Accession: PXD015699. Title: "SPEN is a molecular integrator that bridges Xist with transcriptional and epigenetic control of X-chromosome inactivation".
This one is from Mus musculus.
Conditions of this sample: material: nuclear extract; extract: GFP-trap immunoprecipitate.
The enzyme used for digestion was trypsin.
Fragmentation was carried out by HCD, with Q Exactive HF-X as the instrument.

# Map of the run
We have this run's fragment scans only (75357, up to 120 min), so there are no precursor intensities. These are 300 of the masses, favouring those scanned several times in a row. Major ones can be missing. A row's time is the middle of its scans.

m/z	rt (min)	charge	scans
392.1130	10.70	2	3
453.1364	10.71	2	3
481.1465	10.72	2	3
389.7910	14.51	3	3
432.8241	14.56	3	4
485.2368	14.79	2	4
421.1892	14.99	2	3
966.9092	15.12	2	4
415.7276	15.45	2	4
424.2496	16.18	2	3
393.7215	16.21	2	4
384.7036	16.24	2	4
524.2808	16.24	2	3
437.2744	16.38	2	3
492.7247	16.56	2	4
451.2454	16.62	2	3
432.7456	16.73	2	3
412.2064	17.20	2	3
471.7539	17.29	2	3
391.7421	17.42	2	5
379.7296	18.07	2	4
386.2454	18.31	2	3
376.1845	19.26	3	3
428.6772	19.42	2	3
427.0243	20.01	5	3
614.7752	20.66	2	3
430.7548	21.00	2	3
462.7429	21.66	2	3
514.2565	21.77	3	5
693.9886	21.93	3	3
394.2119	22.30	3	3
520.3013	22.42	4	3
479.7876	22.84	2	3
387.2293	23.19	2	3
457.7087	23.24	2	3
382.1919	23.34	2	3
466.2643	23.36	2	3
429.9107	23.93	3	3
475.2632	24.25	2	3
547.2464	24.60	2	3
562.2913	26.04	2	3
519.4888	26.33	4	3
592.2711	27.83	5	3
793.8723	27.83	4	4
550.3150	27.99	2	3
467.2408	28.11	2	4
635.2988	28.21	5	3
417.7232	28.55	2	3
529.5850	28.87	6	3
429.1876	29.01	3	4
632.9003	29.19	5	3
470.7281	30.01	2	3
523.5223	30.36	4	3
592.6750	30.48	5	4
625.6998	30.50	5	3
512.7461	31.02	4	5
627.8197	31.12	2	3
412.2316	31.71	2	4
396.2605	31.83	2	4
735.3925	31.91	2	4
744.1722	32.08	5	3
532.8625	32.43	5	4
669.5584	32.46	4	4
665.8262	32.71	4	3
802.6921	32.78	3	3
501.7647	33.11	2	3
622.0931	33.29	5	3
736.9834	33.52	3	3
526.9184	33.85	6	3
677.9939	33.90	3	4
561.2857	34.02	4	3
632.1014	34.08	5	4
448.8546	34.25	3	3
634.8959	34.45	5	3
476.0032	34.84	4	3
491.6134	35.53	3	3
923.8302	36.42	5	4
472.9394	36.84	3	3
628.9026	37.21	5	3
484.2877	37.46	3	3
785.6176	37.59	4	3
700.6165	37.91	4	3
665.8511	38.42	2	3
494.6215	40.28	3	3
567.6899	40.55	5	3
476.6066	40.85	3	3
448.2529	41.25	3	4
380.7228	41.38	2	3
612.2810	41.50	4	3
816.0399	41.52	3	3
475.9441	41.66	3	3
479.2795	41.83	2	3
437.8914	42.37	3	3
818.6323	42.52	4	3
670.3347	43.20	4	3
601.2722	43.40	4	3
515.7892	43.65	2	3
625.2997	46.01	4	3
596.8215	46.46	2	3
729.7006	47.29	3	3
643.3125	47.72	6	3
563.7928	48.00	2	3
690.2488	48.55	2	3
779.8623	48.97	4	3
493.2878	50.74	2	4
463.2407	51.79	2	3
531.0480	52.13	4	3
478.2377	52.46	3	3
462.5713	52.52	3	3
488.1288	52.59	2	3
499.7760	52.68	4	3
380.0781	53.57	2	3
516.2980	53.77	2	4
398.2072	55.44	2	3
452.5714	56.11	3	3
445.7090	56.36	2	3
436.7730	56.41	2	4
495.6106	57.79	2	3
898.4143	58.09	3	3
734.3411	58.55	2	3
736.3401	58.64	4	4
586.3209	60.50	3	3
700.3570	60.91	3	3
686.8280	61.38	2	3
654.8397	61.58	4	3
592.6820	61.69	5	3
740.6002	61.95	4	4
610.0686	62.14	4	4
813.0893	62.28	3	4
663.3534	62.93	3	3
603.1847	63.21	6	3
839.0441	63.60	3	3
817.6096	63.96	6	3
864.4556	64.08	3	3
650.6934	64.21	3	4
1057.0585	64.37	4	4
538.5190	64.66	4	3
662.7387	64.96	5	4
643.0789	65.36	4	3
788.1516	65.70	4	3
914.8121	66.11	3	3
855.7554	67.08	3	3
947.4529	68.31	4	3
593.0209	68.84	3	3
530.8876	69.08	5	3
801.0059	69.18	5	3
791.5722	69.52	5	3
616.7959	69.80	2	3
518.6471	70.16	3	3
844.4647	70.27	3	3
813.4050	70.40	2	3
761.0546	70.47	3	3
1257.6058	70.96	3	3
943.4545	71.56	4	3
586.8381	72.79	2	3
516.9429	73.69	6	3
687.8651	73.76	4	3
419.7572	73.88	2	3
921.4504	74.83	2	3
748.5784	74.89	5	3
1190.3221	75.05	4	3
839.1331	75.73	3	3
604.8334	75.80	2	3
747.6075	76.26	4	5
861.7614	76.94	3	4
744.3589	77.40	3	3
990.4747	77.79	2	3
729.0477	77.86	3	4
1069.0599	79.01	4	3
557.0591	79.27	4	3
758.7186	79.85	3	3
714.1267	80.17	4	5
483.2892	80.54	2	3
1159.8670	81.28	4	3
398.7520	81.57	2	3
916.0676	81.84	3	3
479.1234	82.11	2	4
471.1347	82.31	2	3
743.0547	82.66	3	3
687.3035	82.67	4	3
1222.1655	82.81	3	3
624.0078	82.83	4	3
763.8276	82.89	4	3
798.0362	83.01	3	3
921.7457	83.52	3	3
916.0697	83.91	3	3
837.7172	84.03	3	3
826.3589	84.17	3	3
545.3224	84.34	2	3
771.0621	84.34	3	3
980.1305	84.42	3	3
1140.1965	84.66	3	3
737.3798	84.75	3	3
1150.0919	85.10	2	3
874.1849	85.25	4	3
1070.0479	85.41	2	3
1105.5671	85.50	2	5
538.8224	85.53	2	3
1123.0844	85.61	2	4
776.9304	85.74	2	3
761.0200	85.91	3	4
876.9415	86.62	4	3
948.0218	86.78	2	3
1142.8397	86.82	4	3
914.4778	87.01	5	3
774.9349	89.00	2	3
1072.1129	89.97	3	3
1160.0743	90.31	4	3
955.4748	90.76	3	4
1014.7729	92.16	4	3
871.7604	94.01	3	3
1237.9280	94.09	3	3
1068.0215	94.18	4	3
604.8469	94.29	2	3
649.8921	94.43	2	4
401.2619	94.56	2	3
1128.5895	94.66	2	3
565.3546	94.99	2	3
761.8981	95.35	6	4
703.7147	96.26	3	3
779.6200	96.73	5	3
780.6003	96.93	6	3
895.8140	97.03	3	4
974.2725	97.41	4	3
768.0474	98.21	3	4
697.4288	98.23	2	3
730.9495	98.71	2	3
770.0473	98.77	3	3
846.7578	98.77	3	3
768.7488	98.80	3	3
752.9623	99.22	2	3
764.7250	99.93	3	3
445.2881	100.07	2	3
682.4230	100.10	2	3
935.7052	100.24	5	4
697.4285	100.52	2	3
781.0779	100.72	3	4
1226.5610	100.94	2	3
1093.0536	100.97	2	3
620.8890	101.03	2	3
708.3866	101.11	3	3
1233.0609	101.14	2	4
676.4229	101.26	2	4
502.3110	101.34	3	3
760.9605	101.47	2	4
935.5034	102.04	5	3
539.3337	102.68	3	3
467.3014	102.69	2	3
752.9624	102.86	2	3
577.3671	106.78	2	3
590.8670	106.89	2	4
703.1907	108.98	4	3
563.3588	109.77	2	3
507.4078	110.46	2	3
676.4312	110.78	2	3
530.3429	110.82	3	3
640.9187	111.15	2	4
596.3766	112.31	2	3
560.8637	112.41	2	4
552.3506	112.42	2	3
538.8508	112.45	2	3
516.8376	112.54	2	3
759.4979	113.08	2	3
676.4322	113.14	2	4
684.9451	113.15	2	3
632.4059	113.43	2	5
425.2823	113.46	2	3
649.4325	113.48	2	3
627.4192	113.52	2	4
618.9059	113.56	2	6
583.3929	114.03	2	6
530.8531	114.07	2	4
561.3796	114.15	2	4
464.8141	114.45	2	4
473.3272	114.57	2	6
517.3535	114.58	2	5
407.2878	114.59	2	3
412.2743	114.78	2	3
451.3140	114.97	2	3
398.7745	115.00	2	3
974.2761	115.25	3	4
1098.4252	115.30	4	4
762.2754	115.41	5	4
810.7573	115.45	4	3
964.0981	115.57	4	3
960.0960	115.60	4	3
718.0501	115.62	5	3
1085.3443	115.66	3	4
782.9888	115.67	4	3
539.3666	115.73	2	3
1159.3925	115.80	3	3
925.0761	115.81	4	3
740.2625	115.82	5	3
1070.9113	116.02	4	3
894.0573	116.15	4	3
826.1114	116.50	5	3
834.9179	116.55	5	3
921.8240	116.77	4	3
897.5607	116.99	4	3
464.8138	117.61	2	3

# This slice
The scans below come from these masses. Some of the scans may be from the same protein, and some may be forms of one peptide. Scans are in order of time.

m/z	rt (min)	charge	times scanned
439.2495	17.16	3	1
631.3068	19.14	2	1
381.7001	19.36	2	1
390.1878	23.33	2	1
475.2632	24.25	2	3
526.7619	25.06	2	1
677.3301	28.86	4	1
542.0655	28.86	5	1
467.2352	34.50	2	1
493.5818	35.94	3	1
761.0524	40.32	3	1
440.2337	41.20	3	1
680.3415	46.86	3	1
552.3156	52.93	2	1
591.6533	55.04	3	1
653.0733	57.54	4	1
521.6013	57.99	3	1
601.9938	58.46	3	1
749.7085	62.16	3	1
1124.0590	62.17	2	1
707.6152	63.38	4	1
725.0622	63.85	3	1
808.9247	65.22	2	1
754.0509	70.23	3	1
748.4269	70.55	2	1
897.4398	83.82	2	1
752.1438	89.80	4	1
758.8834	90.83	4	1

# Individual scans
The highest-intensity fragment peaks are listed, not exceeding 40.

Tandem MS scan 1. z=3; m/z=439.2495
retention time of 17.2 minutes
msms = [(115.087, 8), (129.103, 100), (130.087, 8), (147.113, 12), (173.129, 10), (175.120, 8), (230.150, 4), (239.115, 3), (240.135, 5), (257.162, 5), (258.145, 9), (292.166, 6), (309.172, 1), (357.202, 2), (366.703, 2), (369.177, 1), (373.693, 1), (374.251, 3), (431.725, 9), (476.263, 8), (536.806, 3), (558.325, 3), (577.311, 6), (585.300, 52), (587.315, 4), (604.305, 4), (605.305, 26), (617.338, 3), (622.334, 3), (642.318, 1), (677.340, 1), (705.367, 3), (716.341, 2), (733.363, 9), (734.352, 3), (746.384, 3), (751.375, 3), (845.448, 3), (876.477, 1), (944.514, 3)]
What each peak is:
* 115.087 = a2
* 175.120 = y1
* 309.172 = y5^2
* 373.693 = y6^2
* 374.251 = y3
* 536.806 = y9^2
* 617.338 = y5
* 746.384 = y6
* 845.448 = y7
* 944.514 = y8
Suggested sequence: AATKVVENEKAR [highly likely, 90%]
Protein: Telomeric repeat-binding factor 1 (Terf1, P70371)

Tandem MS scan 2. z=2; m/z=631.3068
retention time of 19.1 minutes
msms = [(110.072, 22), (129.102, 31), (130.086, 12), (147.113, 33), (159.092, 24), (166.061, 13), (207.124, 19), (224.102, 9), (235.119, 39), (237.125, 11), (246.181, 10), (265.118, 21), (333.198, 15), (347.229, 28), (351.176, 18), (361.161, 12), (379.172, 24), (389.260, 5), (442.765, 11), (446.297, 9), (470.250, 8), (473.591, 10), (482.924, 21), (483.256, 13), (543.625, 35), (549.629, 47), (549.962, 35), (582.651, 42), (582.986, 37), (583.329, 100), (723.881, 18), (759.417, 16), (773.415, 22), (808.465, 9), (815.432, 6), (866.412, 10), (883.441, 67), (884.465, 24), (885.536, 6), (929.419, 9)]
What each peak is:
* 110.072 = imm H
* 129.102 = y1-H2O
* 130.086 = y1-NH3
* 147.113 = y1
* 159.092 = imm W
* 224.102 = b3-H2O
* 351.176 = a4
* 361.161 = b4-H2O
* 379.172 = b4
* 470.250 = y3
* 866.412 = y7-NH3
* 883.441 = y7
* 929.419 = b9
Suggested sequence: GSPHPTTNHWK [highly likely, 90%]
Protein: Ubiquitin carboxyl-terminal hydrolase 30 (Usp30, Q3UN04)

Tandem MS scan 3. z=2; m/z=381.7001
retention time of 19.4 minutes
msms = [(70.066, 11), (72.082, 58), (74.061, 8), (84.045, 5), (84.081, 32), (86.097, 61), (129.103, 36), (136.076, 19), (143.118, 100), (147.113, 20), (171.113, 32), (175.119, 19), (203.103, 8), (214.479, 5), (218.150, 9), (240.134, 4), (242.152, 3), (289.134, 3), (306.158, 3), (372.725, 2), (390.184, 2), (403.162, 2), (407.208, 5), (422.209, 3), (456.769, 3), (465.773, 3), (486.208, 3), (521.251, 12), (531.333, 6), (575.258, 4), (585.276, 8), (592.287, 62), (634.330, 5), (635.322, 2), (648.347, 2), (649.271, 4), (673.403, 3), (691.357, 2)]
What each peak is:
* 72.082 = imm V
* 74.061 = imm T
* 143.118 = a2
* 171.113 = b2
* 175.119 = y1
* 242.152 = b3
* 289.134 = y2-NH3
* 306.158 = y2
* 390.184 = y3-NH3
* 407.208 = y3
* 521.251 = y4
* 575.258 = y5-NH3
* 592.287 = y5
* 691.357 = y6
Suggested sequence: AVANTMR [almost certain, 99%]
Protein: T-complex protein 1 subunit epsilon (Cct5, P80316)

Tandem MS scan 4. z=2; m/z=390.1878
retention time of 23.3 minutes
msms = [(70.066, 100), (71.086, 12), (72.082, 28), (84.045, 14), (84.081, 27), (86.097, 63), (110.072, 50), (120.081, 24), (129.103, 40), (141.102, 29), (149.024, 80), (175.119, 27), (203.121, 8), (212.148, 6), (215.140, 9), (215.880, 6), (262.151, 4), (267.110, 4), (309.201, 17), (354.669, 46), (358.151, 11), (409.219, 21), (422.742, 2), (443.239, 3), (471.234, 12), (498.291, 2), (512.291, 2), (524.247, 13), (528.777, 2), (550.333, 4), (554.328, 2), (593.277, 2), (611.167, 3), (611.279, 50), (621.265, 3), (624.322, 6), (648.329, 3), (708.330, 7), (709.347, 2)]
What each peak is:
* 70.066 = imm P
* 120.081 = imm F
* 141.102 = a2
* 175.119 = y1
* 262.151 = y2
* 354.669 = y6^2
* 409.219 = y3
* 524.247 = y4
* 611.279 = y5
* 708.330 = y6
Suggested sequence: APSDFSR [almost certain, 99%]
Protein: Telomeric repeat-binding factor 1 (Terf1, P70371)

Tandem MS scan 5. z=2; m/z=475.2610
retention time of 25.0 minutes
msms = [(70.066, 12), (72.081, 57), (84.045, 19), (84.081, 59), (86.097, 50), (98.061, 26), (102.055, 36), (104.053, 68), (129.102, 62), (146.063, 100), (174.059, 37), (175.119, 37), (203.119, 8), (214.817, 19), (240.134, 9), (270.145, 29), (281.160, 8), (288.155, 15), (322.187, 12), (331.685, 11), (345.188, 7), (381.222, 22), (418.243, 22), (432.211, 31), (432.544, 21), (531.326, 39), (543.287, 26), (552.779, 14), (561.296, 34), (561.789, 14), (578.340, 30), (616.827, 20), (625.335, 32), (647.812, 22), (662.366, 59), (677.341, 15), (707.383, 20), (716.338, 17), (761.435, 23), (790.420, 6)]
What each peak is:
* 72.081 = imm V
* 84.081 = imm K-NH3
* 86.097 = imm L/I
* 104.053 = imm M
* 175.119 = y1
* 270.145 = b3-H2O
* 288.155 = b3
* 331.685 = y5^2
* 381.222 = y6^2
* 418.243 = y3
* 531.326 = y4
* 662.366 = y5
* 761.435 = y6
Suggested sequence: TSVMLKDR [almost certain, 99%]
Protein: Telomeric repeat-binding factor 1 (Terf1, P70371)

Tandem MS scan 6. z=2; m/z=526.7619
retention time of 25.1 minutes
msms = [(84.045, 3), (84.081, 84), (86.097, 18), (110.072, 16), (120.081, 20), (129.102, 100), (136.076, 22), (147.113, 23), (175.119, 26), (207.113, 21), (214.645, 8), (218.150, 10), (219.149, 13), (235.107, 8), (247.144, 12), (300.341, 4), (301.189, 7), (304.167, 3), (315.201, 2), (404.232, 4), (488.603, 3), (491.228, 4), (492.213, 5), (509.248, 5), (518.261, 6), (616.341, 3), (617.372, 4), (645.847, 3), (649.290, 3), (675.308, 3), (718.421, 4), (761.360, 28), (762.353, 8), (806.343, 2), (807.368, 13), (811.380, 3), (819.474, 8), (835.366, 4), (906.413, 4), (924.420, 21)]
What each peak is:
* 84.045 = imm E-H2O
* 84.081 = imm K-NH3
* 129.102 = y1-H2O
* 136.076 = imm Y
* 147.113 = y1
* 218.150 = y2
* 404.232 = y3
* 649.290 = b6
* 761.360 = y7
* 835.366 = b7
* 906.413 = b8
* 924.420 = y8
Suggested sequence: KYGEGNWAK [almost certain, 99%]
Protein: Telomeric repeat-binding factor 1 (Terf1, P70371)

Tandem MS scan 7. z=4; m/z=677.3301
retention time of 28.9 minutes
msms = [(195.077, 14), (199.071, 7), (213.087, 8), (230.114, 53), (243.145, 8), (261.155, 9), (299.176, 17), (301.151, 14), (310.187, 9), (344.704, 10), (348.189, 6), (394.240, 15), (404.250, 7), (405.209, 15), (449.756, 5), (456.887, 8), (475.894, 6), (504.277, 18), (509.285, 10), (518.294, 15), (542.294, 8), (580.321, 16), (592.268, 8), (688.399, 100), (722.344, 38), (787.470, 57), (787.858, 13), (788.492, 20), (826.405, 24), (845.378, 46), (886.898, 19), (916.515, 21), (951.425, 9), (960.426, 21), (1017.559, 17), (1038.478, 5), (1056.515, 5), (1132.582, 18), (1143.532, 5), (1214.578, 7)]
What each peak is:
* 213.087 = b2-NH3
* 230.114 = b2
* 243.145 = NK internal
* 301.151 = b3
* 344.704 = y6^2
* 394.240 = y7^2
* 404.250 = y3
* 449.756 = y8-H2O^2
* 509.285 = y9^2
* 518.294 = y4
* 688.399 = y6
* 722.344 = b14^2
* 787.470 = y7
* 787.858 = b15^2
* 826.405 = y23^3
* 845.378 = b16^2
* 886.898 = b17-H2O^2
* 916.515 = y8
* 951.425 = b18-H2O^2
* 960.426 = b18^2
* 1017.559 = y9
* 1038.478 = b20^2
* 1132.582 = y10
* 1143.532 = b22-NH3^2
Suggested sequence: TQASKDRPDATNTGMDTEVGLNKEK [highly likely, 90%]
Protein: Telomeric repeat-binding factor 1 (Terf1, P70371)

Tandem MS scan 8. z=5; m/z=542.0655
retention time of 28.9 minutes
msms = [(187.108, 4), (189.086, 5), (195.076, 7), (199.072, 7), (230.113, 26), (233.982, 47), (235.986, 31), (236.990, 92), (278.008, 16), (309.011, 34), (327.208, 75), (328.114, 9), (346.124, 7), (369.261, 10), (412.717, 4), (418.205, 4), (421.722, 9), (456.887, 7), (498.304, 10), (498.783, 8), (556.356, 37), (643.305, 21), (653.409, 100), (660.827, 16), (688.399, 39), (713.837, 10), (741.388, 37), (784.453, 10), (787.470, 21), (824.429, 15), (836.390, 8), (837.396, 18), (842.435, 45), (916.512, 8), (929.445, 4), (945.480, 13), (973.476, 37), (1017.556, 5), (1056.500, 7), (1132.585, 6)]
Same neutral mass as scan 7, in a different charge state and at about the same time. The peaks in common include scan 7's b2, y6, y7, y8, y9 and y10.
What each peak is:
* 230.113 = b2
* 643.305 = b12^2
* 660.827 = y12^2
* 688.399 = y6
* 713.837 = b14-NH3^2
* 787.470 = y7
* 916.512 = y8
* 1017.556 = y9
* 1132.585 = y10
Suggested sequence: TQASKDRPDATNTGMDTEVGLNKEK [highly likely, 90%]
Protein: Telomeric repeat-binding factor 1 (Terf1, P70371)
Likely also present: RIVEQDTMPPKGVR, charge 3, m/z 542.63; its peaks: b3 369.261, b4 498.304, y5 556.356, y6 653.409, b6 741.388, y7 784.453, b7 842.435, b8 973.476

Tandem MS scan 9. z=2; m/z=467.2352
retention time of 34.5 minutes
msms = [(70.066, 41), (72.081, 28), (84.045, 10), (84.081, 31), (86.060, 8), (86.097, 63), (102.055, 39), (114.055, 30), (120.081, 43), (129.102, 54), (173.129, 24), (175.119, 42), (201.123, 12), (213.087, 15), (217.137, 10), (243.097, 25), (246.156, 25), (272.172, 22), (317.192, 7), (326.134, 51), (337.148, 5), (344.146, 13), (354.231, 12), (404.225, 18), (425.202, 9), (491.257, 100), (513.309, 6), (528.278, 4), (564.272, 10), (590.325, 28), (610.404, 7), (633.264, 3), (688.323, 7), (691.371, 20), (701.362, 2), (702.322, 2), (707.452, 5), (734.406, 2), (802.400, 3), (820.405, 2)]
What each peak is:
* 72.081 = imm V
* 84.045 = imm E-H2O
* 86.060 = a1
* 102.055 = imm E
* 114.055 = b1
* 173.129 = TV-CO internal
* 175.119 = y1
* 201.123 = TV internal
* 243.097 = b2
* 246.156 = y2
* 317.192 = y3
* 326.134 = b3-H2O
* 344.146 = b3
* 404.225 = y4
* 425.202 = b4-H2O
* 491.257 = y5
* 590.325 = y6
* 691.371 = y7
* 802.400 = y8-H2O
Suggested sequence: [Acetyl]-AETVSSAAR [almost certain, 99%]
Protein: Telomeric repeat-binding factor 1 (Terf1, P70371)

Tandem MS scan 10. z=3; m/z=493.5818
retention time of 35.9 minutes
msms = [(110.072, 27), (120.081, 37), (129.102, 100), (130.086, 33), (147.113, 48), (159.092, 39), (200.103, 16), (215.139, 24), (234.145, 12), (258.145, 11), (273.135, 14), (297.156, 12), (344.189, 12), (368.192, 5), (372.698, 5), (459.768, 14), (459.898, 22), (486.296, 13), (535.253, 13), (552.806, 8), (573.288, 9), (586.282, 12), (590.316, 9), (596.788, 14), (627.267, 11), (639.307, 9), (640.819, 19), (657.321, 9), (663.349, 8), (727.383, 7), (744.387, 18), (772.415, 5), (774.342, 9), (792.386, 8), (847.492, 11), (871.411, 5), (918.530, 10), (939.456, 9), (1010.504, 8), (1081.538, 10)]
What each peak is:
* 120.081 = imm F
* 129.102 = y1-H2O
* 130.086 = y1-NH3
* 147.113 = y1
* 258.145 = y2-H2O
* 297.156 = PAQ internal
* 368.192 = PAQA internal
* 459.898 = y12^3
* 535.253 = y4
* 596.788 = y10-NH3^2
* 640.819 = y11^2
* 663.349 = y5
* 792.386 = y6
* 939.456 = y7
* 1010.504 = y8
* 1081.538 = y9
Suggested sequence: TPAQAAFEKMQEK [almost certain, 99%]
Protein: Protein FAM32A (Fam32a, Q9CR80)
Likely also present: QQTDIAVNWAGGLHHAKK, charge 4, m/z 494.26; its peaks: b5 586.282, b6 657.321, y8 847.492, y9 918.530

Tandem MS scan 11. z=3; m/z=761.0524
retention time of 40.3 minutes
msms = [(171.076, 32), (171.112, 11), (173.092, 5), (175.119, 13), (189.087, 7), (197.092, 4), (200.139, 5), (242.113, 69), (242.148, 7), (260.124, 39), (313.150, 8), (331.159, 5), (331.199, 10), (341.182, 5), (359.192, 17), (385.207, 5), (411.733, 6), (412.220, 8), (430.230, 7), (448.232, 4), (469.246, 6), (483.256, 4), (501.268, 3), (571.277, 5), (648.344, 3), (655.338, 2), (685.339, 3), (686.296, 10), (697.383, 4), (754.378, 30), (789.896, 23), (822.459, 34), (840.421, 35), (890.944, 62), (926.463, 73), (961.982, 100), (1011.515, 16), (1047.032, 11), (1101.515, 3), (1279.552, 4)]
What each peak is:
* 171.076 = b2-H2O
* 171.112 = AV internal
* 173.092 = TA internal
* 175.119 = y1
* 189.087 = b2
* 242.113 = b3-H2O
* 242.148 = AVA internal
* 260.124 = b3
* 331.199 = a4
* 341.182 = b4-H2O
* 359.192 = b4
* 385.207 = PTSV internal
* 411.733 = y7^2
* 412.220 = b5-H2O
* 430.230 = b5
* 469.246 = y8^2
* 483.256 = b6-H2O
* 501.268 = b6
* 754.378 = y14^2
* 789.896 = y15^2
* 822.459 = y7
* 840.421 = y16^2
* 890.944 = y17^2
* 926.463 = y18^2
* 961.982 = y19^2
* 1011.515 = y20^2
* 1047.032 = y21^2
Suggested sequence: STAVAATTAPTSVADDAPPPERR [almost certain, 99%]
Protein: CXXC-type zinc finger protein 5 (Cxxc5, Q91WA4)

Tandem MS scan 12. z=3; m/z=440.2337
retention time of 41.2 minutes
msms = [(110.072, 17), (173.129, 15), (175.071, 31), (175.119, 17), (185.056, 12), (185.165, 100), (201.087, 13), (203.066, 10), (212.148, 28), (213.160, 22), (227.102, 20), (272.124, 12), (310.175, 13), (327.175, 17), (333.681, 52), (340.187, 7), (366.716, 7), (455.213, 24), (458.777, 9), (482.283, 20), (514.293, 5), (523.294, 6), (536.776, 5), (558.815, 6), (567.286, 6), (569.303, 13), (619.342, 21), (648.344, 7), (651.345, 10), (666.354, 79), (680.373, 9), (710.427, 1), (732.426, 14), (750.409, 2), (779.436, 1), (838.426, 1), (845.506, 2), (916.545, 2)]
What each peak is:
* 110.072 = imm H
* 175.071 = a2
* 175.119 = y1
* 185.056 = b2-H2O
* 203.066 = b2
* 272.124 = AEA internal
* 310.175 = y5^2
* 366.716 = y6^2
* 458.777 = y8^2
* 482.283 = y4
* 514.293 = y9-H2O^2
* 523.294 = y9^2
* 558.815 = y10^2
* 619.342 = y5
* 732.426 = y6
* 845.506 = y7
* 916.545 = y8
Suggested sequence: DSAEAIIHGLHR [almost certain, 99%]
Protein: Telomeric repeat-binding factor 1 (Terf1, P70371)

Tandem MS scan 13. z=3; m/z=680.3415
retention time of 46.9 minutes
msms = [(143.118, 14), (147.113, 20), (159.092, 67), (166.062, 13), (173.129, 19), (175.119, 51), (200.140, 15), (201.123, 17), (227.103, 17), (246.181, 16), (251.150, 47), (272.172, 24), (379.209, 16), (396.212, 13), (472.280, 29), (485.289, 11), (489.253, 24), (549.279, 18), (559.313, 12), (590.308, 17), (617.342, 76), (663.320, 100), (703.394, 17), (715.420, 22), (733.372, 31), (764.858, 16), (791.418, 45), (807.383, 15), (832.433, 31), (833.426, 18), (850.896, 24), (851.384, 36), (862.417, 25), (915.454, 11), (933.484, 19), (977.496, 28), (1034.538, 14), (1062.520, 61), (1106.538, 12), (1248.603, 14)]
What each peak is:
* 159.092 = imm W
* 175.119 = y1
* 272.172 = y2
* 396.212 = y6^2
* 489.253 = y7^2
* 549.279 = y4
* 590.308 = b5
* 663.320 = y5
* 703.394 = b6
* 791.418 = y6
* 832.433 = b7
* 933.484 = b8
* 977.496 = y7
* 1062.520 = b9
* 1106.538 = y8
* 1248.603 = b10
Suggested sequence: ATRFNLETEWKNNYPR [almost certain, 99%]
Protein: Dynamin-like GTPase OPA1, mitochondrial (Opa1, P58281)

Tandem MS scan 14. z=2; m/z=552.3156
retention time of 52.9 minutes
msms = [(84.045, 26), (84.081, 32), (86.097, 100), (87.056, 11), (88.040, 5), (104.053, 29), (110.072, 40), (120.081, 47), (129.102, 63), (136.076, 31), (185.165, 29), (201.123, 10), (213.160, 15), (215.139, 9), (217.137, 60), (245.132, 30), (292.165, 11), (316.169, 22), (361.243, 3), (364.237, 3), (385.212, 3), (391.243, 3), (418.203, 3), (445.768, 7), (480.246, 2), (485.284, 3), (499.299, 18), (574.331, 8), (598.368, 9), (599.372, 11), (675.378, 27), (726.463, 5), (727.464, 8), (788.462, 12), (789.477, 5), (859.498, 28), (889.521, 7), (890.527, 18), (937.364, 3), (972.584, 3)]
What each peak is:
* 86.097 = imm L/I
* 87.056 = imm N
* 104.053 = imm M
* 215.139 = IT internal
* 217.137 = a2
* 245.132 = b2
* 316.169 = b3
* 485.284 = y4-H2O
* 574.331 = y5
* 675.378 = y6
* 788.462 = y7
* 859.498 = y8
* 972.584 = y9
Suggested sequence: MLAITANTLR [almost certain, 99%]
Protein: Dynamin-like GTPase OPA1, mitochondrial (Opa1, P58281)

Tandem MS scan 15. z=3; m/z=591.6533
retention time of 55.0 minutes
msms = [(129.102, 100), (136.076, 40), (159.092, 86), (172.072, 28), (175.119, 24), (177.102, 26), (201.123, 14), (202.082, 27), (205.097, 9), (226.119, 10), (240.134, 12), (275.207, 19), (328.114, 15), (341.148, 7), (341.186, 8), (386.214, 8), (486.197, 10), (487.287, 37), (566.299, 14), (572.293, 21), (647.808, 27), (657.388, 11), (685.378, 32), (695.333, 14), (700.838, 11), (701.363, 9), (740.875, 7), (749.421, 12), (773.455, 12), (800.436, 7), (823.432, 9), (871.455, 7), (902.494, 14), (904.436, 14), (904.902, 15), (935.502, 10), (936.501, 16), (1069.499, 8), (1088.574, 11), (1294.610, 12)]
What each peak is:
* 129.102 = y1-H2O
* 159.092 = imm W
* 386.214 = b3
* 572.293 = b4
* 685.378 = b5
* 700.838 = b10^2
* 773.455 = y6
* 871.455 = b6
* 902.494 = y7
* 1088.574 = y8
Suggested sequence: RQTWLWEEDRILK [almost certain, 99%]
Protein: Telomeric repeat-binding factor 1 (Terf1, P70371)
Likely also present: GNLSGKPDDWPQDMKEYVER, charge 4, m/z 591.78; its peaks: b2 172.072, y1 175.119, y5 695.333, y6 823.432, y8 1069.499, y10 1294.610

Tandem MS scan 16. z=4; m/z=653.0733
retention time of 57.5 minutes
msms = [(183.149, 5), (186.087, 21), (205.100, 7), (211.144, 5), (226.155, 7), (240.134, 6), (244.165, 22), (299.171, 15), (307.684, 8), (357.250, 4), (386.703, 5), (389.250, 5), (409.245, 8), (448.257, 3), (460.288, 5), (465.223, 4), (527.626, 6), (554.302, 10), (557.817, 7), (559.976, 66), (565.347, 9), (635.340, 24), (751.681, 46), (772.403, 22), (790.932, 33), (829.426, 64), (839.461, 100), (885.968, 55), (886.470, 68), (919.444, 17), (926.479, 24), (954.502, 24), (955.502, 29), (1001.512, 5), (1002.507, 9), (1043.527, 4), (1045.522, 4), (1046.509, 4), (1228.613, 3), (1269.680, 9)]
What each peak is:
* 226.155 = y2-H2O
* 244.165 = y2
* 357.250 = y3
* 386.703 = y6^2
* 465.223 = b11^3
* 635.340 = y5
* 751.681 = b18^3
* 772.403 = y6
* 919.444 = b15^2
* 926.479 = y15^2
Suggested sequence: [Gln->pyro-Glu]-QRVEDFNRHLDTLTEHYDIPK [highly likely, 90%]
Protein: Protein FAM32A (Fam32a, Q9CR80)

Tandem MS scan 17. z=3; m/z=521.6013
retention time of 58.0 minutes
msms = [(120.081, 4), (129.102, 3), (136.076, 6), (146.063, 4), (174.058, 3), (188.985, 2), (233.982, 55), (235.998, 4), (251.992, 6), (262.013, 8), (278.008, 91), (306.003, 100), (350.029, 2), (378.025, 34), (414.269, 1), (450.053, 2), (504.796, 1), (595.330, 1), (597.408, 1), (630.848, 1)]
What each peak is:
* 129.102 = y1-H2O
* 136.076 = imm Y
* 146.063 = a1
* 174.058 = b1
* 414.269 = y4
* 504.796 = y9-H2O^2
* 595.330 = y10^2
* 630.848 = y11^2
Suggested sequence: [Acetyl]-MEAYEQVQKGPLK [highly likely, 90%]
Protein: Protein FAM32A (Fam32a, Q9CR80)

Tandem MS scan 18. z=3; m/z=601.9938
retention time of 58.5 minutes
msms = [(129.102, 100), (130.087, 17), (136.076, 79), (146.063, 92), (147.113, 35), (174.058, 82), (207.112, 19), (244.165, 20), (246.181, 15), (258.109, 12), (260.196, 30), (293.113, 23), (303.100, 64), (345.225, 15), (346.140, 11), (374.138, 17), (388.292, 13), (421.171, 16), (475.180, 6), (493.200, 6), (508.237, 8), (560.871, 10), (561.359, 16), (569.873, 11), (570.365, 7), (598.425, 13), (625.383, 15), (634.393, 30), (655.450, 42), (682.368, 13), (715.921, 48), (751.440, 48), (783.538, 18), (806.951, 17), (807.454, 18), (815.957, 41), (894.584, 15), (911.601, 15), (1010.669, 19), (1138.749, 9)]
Compared with scan 17, the neutral mass is about 241.18 Da heavier. Shared peaks include scan 17's b1. Shifted by that mass, divided by the ion's charge: scan 17's y4 to 655.450 (y6 here), y10^2 to 715.921 (y12^2 here), y11^2 to 751.440 (y13^2 here).
What each peak is:
* 129.102 = y1-H2O
* 130.087 = y1-NH3
* 136.076 = imm Y
* 146.063 = a1
* 147.113 = y1
* 174.058 = b1
* 258.109 = EQ internal
* 260.196 = y2
* 293.113 = YE internal
* 303.100 = b2
* 346.140 = a3
* 374.138 = b3
* 388.292 = y3
* 421.171 = YEQ internal
* 561.359 = y10-NH3^2
* 569.873 = y10^2
* 598.425 = y5
* 625.383 = y11-H2O^2
* 634.393 = y11^2
* 655.450 = y6
* 715.921 = y12^2
* 751.440 = y13^2
* 783.538 = y7
* 806.951 = y14-H2O^2
* 807.454 = y14-NH3^2
* 815.957 = y14^2
* 894.584 = y8-NH3
* 911.601 = y8
* 1010.669 = y9
Suggested sequence: [Acetyl]-MEAYEQVQKGPLKLK [almost certain, 99%]
Protein: Protein FAM32A (Fam32a, Q9CR80)

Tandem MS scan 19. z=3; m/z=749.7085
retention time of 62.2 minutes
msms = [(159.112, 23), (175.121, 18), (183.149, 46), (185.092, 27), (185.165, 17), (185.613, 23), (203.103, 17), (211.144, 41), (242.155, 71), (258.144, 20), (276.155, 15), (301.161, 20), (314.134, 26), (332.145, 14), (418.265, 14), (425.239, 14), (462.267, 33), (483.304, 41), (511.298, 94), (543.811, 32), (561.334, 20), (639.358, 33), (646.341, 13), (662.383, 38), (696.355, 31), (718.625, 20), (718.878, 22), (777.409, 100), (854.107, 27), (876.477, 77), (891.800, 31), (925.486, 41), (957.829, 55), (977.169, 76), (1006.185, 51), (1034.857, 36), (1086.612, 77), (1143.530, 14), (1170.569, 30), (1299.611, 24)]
What each peak is:
* 159.112 = a2
* 175.121 = y1
* 314.134 = TET-H2O internal
* 332.145 = TET internal
* 425.239 = PLVD internal
* 462.267 = y4
* 543.811 = y10^2
* 561.334 = y5
* 662.383 = y6
* 777.409 = y7
* 876.477 = y8
* 1086.612 = y10
Suggested sequence: SVNGQQSTETEPLVDTVSSIR [highly likely, 90%]
Protein: Telomeric repeat-binding factor 1 (Terf1, P70371)
Likely also present: SRGPIQSSGPTIQDYLNRPRPTWEEVKEQLEK, charge 5, m/z 748.59; its peaks: y2 276.155, b3 301.161, b5 511.298, b6 639.358, y5 646.341

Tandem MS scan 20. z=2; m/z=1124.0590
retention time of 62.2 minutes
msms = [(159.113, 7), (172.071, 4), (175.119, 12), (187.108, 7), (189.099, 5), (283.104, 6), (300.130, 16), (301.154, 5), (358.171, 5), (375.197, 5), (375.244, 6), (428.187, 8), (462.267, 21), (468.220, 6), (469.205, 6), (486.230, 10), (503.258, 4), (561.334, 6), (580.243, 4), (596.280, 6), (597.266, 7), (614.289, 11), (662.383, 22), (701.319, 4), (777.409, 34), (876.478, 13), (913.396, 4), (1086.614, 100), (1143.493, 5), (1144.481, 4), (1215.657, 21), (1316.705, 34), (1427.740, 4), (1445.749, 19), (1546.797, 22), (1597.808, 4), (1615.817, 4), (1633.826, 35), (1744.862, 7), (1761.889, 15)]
Same neutral mass as scan 19, at another charge and at about the same time. Shared peaks include scan 19's y1, y4, y5, y6, y7, y8 and y10.
What each peak is:
* 159.113 = a2
* 172.071 = NG internal
* 175.119 = y1
* 187.108 = b2
* 300.130 = NGQ internal
* 301.154 = b3
* 358.171 = b4
* 428.187 = NGQQ internal
* 462.267 = y4
* 468.220 = b5-H2O
* 469.205 = b5-NH3
* 486.230 = b5
* 561.334 = y5
* 596.280 = b6-H2O
* 597.266 = b6-NH3
* 614.289 = b6
* 662.383 = y6
* 701.319 = b7
* 777.409 = y7
* 876.478 = y8
* 913.396 = b9-H2O
* 1086.614 = y10
* 1143.493 = b11-H2O
* 1144.481 = b11-NH3
* 1215.657 = y11
* 1316.705 = y12
* 1427.740 = y13-H2O
* 1445.749 = y13
* 1546.797 = y14
* 1615.817 = y15-H2O
* 1633.826 = y15
* 1744.862 = y16-NH3
* 1761.889 = y16
Suggested sequence: SVNGQQSTETEPLVDTVSSIR [almost certain, 99%]
Protein: Telomeric repeat-binding factor 1 (Terf1, P70371)

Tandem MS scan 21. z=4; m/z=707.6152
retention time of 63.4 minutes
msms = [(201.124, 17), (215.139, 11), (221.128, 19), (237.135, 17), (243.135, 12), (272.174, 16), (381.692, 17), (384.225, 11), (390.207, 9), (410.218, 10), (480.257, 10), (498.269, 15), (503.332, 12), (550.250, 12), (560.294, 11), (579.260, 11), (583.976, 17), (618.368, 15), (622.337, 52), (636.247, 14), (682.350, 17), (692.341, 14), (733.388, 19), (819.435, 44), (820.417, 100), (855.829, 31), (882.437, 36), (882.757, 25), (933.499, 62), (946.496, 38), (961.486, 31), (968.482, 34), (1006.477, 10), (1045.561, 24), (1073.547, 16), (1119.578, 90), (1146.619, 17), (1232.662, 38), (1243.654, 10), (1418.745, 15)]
What each peak is:
* 201.124 = LS internal
* 381.692 = b8-NH3^2
* 384.225 = PSAK internal
* 390.207 = b8^2
* 498.269 = PSAKN internal
* 503.332 = y4
* 560.294 = y9^2
* 682.350 = b7
* 733.388 = y6
* 820.417 = y7
* 933.499 = y8
* 968.482 = y16^2
* 1073.547 = y18^2
* 1119.578 = y9
* 1232.662 = y10
* 1418.745 = y11
Suggested sequence: SPPSAKNPLSTSNQWLWISDDTVRK [highly likely, 90%]
Protein: Ubiquitin carboxyl-terminal hydrolase 30 (Usp30, Q3UN04)

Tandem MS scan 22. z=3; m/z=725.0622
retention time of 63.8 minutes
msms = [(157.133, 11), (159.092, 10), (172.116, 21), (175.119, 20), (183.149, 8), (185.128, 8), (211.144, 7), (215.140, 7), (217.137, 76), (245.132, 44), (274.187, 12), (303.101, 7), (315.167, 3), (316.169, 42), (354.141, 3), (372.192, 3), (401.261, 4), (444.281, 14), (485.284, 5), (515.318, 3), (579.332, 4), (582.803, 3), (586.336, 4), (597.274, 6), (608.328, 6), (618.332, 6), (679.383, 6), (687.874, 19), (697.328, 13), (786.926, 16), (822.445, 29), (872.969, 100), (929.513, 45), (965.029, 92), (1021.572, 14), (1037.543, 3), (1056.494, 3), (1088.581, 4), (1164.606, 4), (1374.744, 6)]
What each peak is:
* 157.133 = LA-CO internal
* 175.119 = y1
* 185.128 = LA internal
* 215.140 = IT internal
* 217.137 = a2
* 245.132 = b2
* 274.187 = y2
* 316.169 = b3
* 485.284 = NTLR internal
* 679.383 = y11^2
* 786.926 = y13^2
* 822.445 = y14^2
* 872.969 = y15^2
* 929.513 = b9
* 965.029 = y17^2
* 1021.572 = y18^2
Suggested sequence: MLAITANTLRQQLTNTEVR [almost certain, 99%]
Protein: Dynamin-like GTPase OPA1, mitochondrial (Opa1, P58281)

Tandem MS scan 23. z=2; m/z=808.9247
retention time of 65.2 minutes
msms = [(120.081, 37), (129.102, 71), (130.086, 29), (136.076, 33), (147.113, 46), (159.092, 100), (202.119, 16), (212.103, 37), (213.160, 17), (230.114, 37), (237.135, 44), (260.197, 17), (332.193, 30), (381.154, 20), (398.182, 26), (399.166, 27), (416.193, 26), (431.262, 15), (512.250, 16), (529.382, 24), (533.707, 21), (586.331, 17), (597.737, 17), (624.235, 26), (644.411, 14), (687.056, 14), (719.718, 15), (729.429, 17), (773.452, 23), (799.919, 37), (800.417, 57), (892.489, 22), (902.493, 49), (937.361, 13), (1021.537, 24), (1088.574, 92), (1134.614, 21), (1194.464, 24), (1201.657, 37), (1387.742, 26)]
Compared with scan 15, this peptide measures about 156.10 Da lighter. Shared peaks include scan 15's y6, y7 and y8. Shifted by that mass: that scan's b3 to 230.114 (b2 here), b4 to 416.193 (b3 here).
What each peak is:
* 129.102 = y1-H2O
* 130.086 = y1-NH3
* 147.113 = y1
* 159.092 = imm W
* 202.119 = a2
* 212.103 = b2-H2O
* 230.114 = b2
* 260.197 = y2
* 398.182 = b3-H2O
* 399.166 = b3-NH3
* 416.193 = b3
* 512.250 = b4-NH3
* 529.382 = y4
* 644.411 = y5
* 773.452 = y6
* 799.919 = parent-H2O^2
* 800.417 = parent-NH3^2
* 902.493 = y7
* 1088.574 = y8
* 1201.657 = y9
* 1387.742 = y10
Suggested sequence: QTWLWEEDRILK [almost certain, 99%]
Protein: Telomeric repeat-binding factor 1 (Terf1, P70371)

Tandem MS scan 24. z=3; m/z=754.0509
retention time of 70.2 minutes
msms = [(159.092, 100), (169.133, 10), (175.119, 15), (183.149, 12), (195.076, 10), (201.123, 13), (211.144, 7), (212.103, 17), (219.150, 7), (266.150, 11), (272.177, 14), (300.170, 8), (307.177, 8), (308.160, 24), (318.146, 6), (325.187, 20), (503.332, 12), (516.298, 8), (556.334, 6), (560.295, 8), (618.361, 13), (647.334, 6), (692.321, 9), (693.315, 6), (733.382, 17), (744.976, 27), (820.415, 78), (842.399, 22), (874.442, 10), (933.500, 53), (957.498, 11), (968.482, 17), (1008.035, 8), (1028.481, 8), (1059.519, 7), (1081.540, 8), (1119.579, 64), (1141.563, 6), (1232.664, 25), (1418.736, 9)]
Compared with scan 21, this peptide measures about 567.30 Da lighter. Recurring here: that scan's y6, y7, y8, y9, y9^2, y10, y11 and y16^2.
What each peak is:
* 159.092 = imm W
* 183.149 = PL-CO internal
* 195.076 = b2-NH3
* 201.123 = LS internal
* 211.144 = PL internal
* 212.103 = b2
* 272.177 = WL-CO internal
* 300.170 = WL internal
* 307.177 = b3-H2O
* 308.160 = b3-NH3
* 325.187 = b3
* 503.332 = y4
* 560.295 = y9^2
* 618.361 = y5
* 733.382 = y6
* 820.415 = y7
* 842.399 = b8
* 874.442 = y14^2
* 933.500 = y8
* 968.482 = y16^2
* 1028.481 = b9
* 1119.579 = y9
* 1141.563 = b10
* 1232.664 = y10
* 1418.736 = y11
Suggested sequence: NPLSTSNQWLWISDDTVRK [almost certain, 99%]
Protein: Ubiquitin carboxyl-terminal hydrolase 30 (Usp30, Q3UN04)

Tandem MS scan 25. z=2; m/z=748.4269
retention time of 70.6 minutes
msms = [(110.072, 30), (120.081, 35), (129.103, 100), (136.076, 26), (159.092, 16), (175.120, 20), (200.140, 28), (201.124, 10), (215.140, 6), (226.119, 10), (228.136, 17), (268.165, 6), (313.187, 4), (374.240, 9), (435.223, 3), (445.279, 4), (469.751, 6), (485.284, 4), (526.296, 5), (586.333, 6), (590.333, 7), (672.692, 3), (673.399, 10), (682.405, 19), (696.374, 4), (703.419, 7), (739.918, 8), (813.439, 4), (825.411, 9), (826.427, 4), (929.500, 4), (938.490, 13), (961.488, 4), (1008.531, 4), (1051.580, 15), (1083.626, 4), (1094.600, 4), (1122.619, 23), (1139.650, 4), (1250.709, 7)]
What each peak is:
* 228.136 = y2-H2O
* 374.240 = y3
* 445.279 = y4
* 469.751 = b8^2
* 526.296 = b9^2
* 586.333 = y10^2
* 673.399 = b12-H2O^2
* 682.405 = b12^2
* 696.374 = b6
* 739.918 = parent-NH3^2
* 825.411 = b7
* 938.490 = b8
* 1051.580 = b9
* 1122.619 = b10
* 1250.709 = b11
Suggested sequence: ARPELEELLAKLN [almost certain, 99%]
Protein: Large ribosomal subunit protein mL48 (Mrpl48, Q8JZS9)

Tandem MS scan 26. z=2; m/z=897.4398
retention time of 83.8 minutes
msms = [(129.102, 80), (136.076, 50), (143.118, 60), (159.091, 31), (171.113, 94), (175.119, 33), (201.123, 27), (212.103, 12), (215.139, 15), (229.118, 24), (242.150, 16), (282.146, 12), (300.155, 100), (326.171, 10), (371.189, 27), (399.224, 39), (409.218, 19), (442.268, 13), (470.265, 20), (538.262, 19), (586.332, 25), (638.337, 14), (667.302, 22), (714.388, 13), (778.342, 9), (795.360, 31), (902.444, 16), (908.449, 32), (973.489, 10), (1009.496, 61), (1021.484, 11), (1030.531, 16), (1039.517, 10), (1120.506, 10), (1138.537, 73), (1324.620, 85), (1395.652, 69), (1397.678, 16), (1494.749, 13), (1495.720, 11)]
What each peak is:
* 143.118 = a2
* 159.091 = imm W
* 171.113 = b2
* 175.119 = y1
* 201.123 = VE-CO internal
* 215.139 = TL internal
* 229.118 = VE internal
* 242.150 = LQ internal
* 282.146 = b3-H2O
* 300.155 = b3
* 399.224 = b4
* 409.218 = y3
* 442.268 = a5
* 470.265 = b5
* 538.262 = y4
* 638.337 = b6-H2O
* 667.302 = y5
* 778.342 = y6-NH3
* 795.360 = y6
* 908.449 = y7
* 1009.496 = y8
* 1138.537 = y9
* 1324.620 = y10
* 1395.652 = y11
Suggested sequence: AVEVAWETLQEEFSR [almost certain, 99%]
Protein: Dynamin-like GTPase OPA1, mitochondrial (Opa1, P58281)

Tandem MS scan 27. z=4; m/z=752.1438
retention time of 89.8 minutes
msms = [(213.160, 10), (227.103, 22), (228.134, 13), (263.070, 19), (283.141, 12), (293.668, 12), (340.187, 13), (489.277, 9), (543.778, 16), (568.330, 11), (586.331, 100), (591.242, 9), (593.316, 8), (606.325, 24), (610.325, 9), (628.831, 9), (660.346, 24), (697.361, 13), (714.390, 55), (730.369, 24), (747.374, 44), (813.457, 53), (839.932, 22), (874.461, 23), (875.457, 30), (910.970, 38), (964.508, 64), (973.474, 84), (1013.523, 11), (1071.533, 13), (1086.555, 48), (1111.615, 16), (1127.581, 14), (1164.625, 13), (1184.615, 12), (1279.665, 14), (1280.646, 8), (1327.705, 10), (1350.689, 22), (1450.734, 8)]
What each peak is:
* 213.160 = LV internal
* 227.103 = PE internal
* 340.187 = PEL internal
* 543.778 = b9^2
* 593.316 = b10^2
* 628.831 = b11^2
* 660.346 = b5
* 747.374 = b6
* 839.932 = y16^2
* 875.457 = y17^2
* 910.970 = y18^2
* 964.508 = y8
* 973.474 = b8
* 1086.555 = b9
* 1164.625 = y10
* 1279.665 = y11
* 1327.705 = b12
* 1350.689 = y12
Suggested sequence: RNEFLSPELVAAASAVADSLPFDKQTTK [highly likely, 90%]
Protein: Small ribosomal subunit protein mS31 (Mrps31, Q61733)

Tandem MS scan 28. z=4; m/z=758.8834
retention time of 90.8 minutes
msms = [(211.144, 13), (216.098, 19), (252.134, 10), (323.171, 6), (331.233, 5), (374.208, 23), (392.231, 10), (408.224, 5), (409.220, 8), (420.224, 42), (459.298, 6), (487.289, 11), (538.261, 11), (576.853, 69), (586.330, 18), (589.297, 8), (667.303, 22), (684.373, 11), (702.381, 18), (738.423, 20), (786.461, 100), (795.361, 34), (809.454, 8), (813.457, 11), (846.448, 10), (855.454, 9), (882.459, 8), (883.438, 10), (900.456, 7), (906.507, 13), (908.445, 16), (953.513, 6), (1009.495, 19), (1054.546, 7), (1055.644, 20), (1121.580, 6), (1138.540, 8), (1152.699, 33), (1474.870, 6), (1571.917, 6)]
Against scan 26, this peptide measures about 1238.64 Da heavier. The peaks in common include scan 26's y3, y4, y5, y6, y7, y8 and y9.
What each peak is:
* 409.220 = y3
* 538.261 = y4
* 667.303 = y5
* 795.361 = y6
* 846.448 = b15-NH3^2
* 883.438 = b7-NH3
* 900.456 = b7
* 908.445 = y7
* 1009.495 = y8
* 1138.540 = y9
Suggested sequence: QWTDKQLPNKAVEVAWETLQEEFSR [highly likely, 90%]
Protein: Dynamin-like GTPase OPA1, mitochondrial (Opa1, P58281)

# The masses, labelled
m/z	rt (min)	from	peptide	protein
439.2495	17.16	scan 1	AATKVVENEKAR	Terf1
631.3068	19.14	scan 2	GSPHPTTNHWK	Usp30
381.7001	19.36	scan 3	AVANTMR	Cct5
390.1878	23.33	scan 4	APSDFSR	Terf1
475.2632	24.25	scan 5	TSVMLKDR	Terf1
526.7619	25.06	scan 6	KYGEGNWAK	Terf1
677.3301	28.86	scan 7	TQASKDRPDATNTGMDTEVGLNKEK	Terf1
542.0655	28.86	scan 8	TQASKDRPDATNTGMDTEVGLNKEK	Terf1
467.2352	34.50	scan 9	[Acetyl]-AETVSSAAR	Terf1
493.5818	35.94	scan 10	TPAQAAFEKMQEK	Fam32a
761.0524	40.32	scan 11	STAVAATTAPTSVADDAPPPERR	Cxxc5
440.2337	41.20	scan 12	DSAEAIIHGLHR	Terf1
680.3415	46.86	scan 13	ATRFNLETEWKNNYPR	Opa1
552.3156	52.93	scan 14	MLAITANTLR	Opa1
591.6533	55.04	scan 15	RQTWLWEEDRILK	Terf1
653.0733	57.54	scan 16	[Gln->pyro-Glu]-QRVEDFNRHLDTLTEHYDIPK	Fam32a
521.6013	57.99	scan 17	[Acetyl]-MEAYEQVQKGPLK	Fam32a
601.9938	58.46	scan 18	[Acetyl]-MEAYEQVQKGPLKLK	Fam32a
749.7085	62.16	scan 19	SVNGQQSTETEPLVDTVSSIR	Terf1
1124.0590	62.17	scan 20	SVNGQQSTETEPLVDTVSSIR	Terf1
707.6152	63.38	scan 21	SPPSAKNPLSTSNQWLWISDDTVRK	Usp30
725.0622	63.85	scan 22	MLAITANTLRQQLTNTEVR	Opa1
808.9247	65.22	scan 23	QTWLWEEDRILK	Terf1
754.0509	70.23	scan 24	NPLSTSNQWLWISDDTVRK	Usp30
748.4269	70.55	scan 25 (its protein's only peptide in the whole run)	ARPELEELLAKLN	Mrpl48 (rests on one peptide)
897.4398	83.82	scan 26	AVEVAWETLQEEFSR	Opa1
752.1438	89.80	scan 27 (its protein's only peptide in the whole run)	RNEFLSPELVAAASAVADSLPFDKQTTK	Mrps31 (rests on one peptide)
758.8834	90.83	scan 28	QWTDKQLPNKAVEVAWETLQEEFSR	Opa1

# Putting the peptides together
- Scans 1, 4, 5, 6, 7, 8, 9, 12, 15, 19, 20 and 23: 10 peptides of Telomeric repeat-binding factor 1 (Terf1, P70371). These scans cover residues 2-10, 90-101, 246-303, 317-323, 367-379, 384-392 and 403-410 of its 421 residues.
- Scans 2, 21 and 24: 3 peptides of Ubiquitin carboxyl-terminal hydrolase 30 (Usp30, Q3UN04). These scans cover residues 209-219 and 459-483 of its 517 residues.
- Scans 10, 16, 17 and 18: 4 peptides of Protein FAM32A (Fam32a, Q9CR80). These scans cover residues 1-15, 59-71 and 87-107 of its 112 residues.
- Scans 13, 14, 22, 26 and 28: 5 peptides of Dynamin-like GTPase OPA1, mitochondrial (Opa1, P58281). These scans cover residues 569-584, 659-683 and 886-904 of its 960 residues.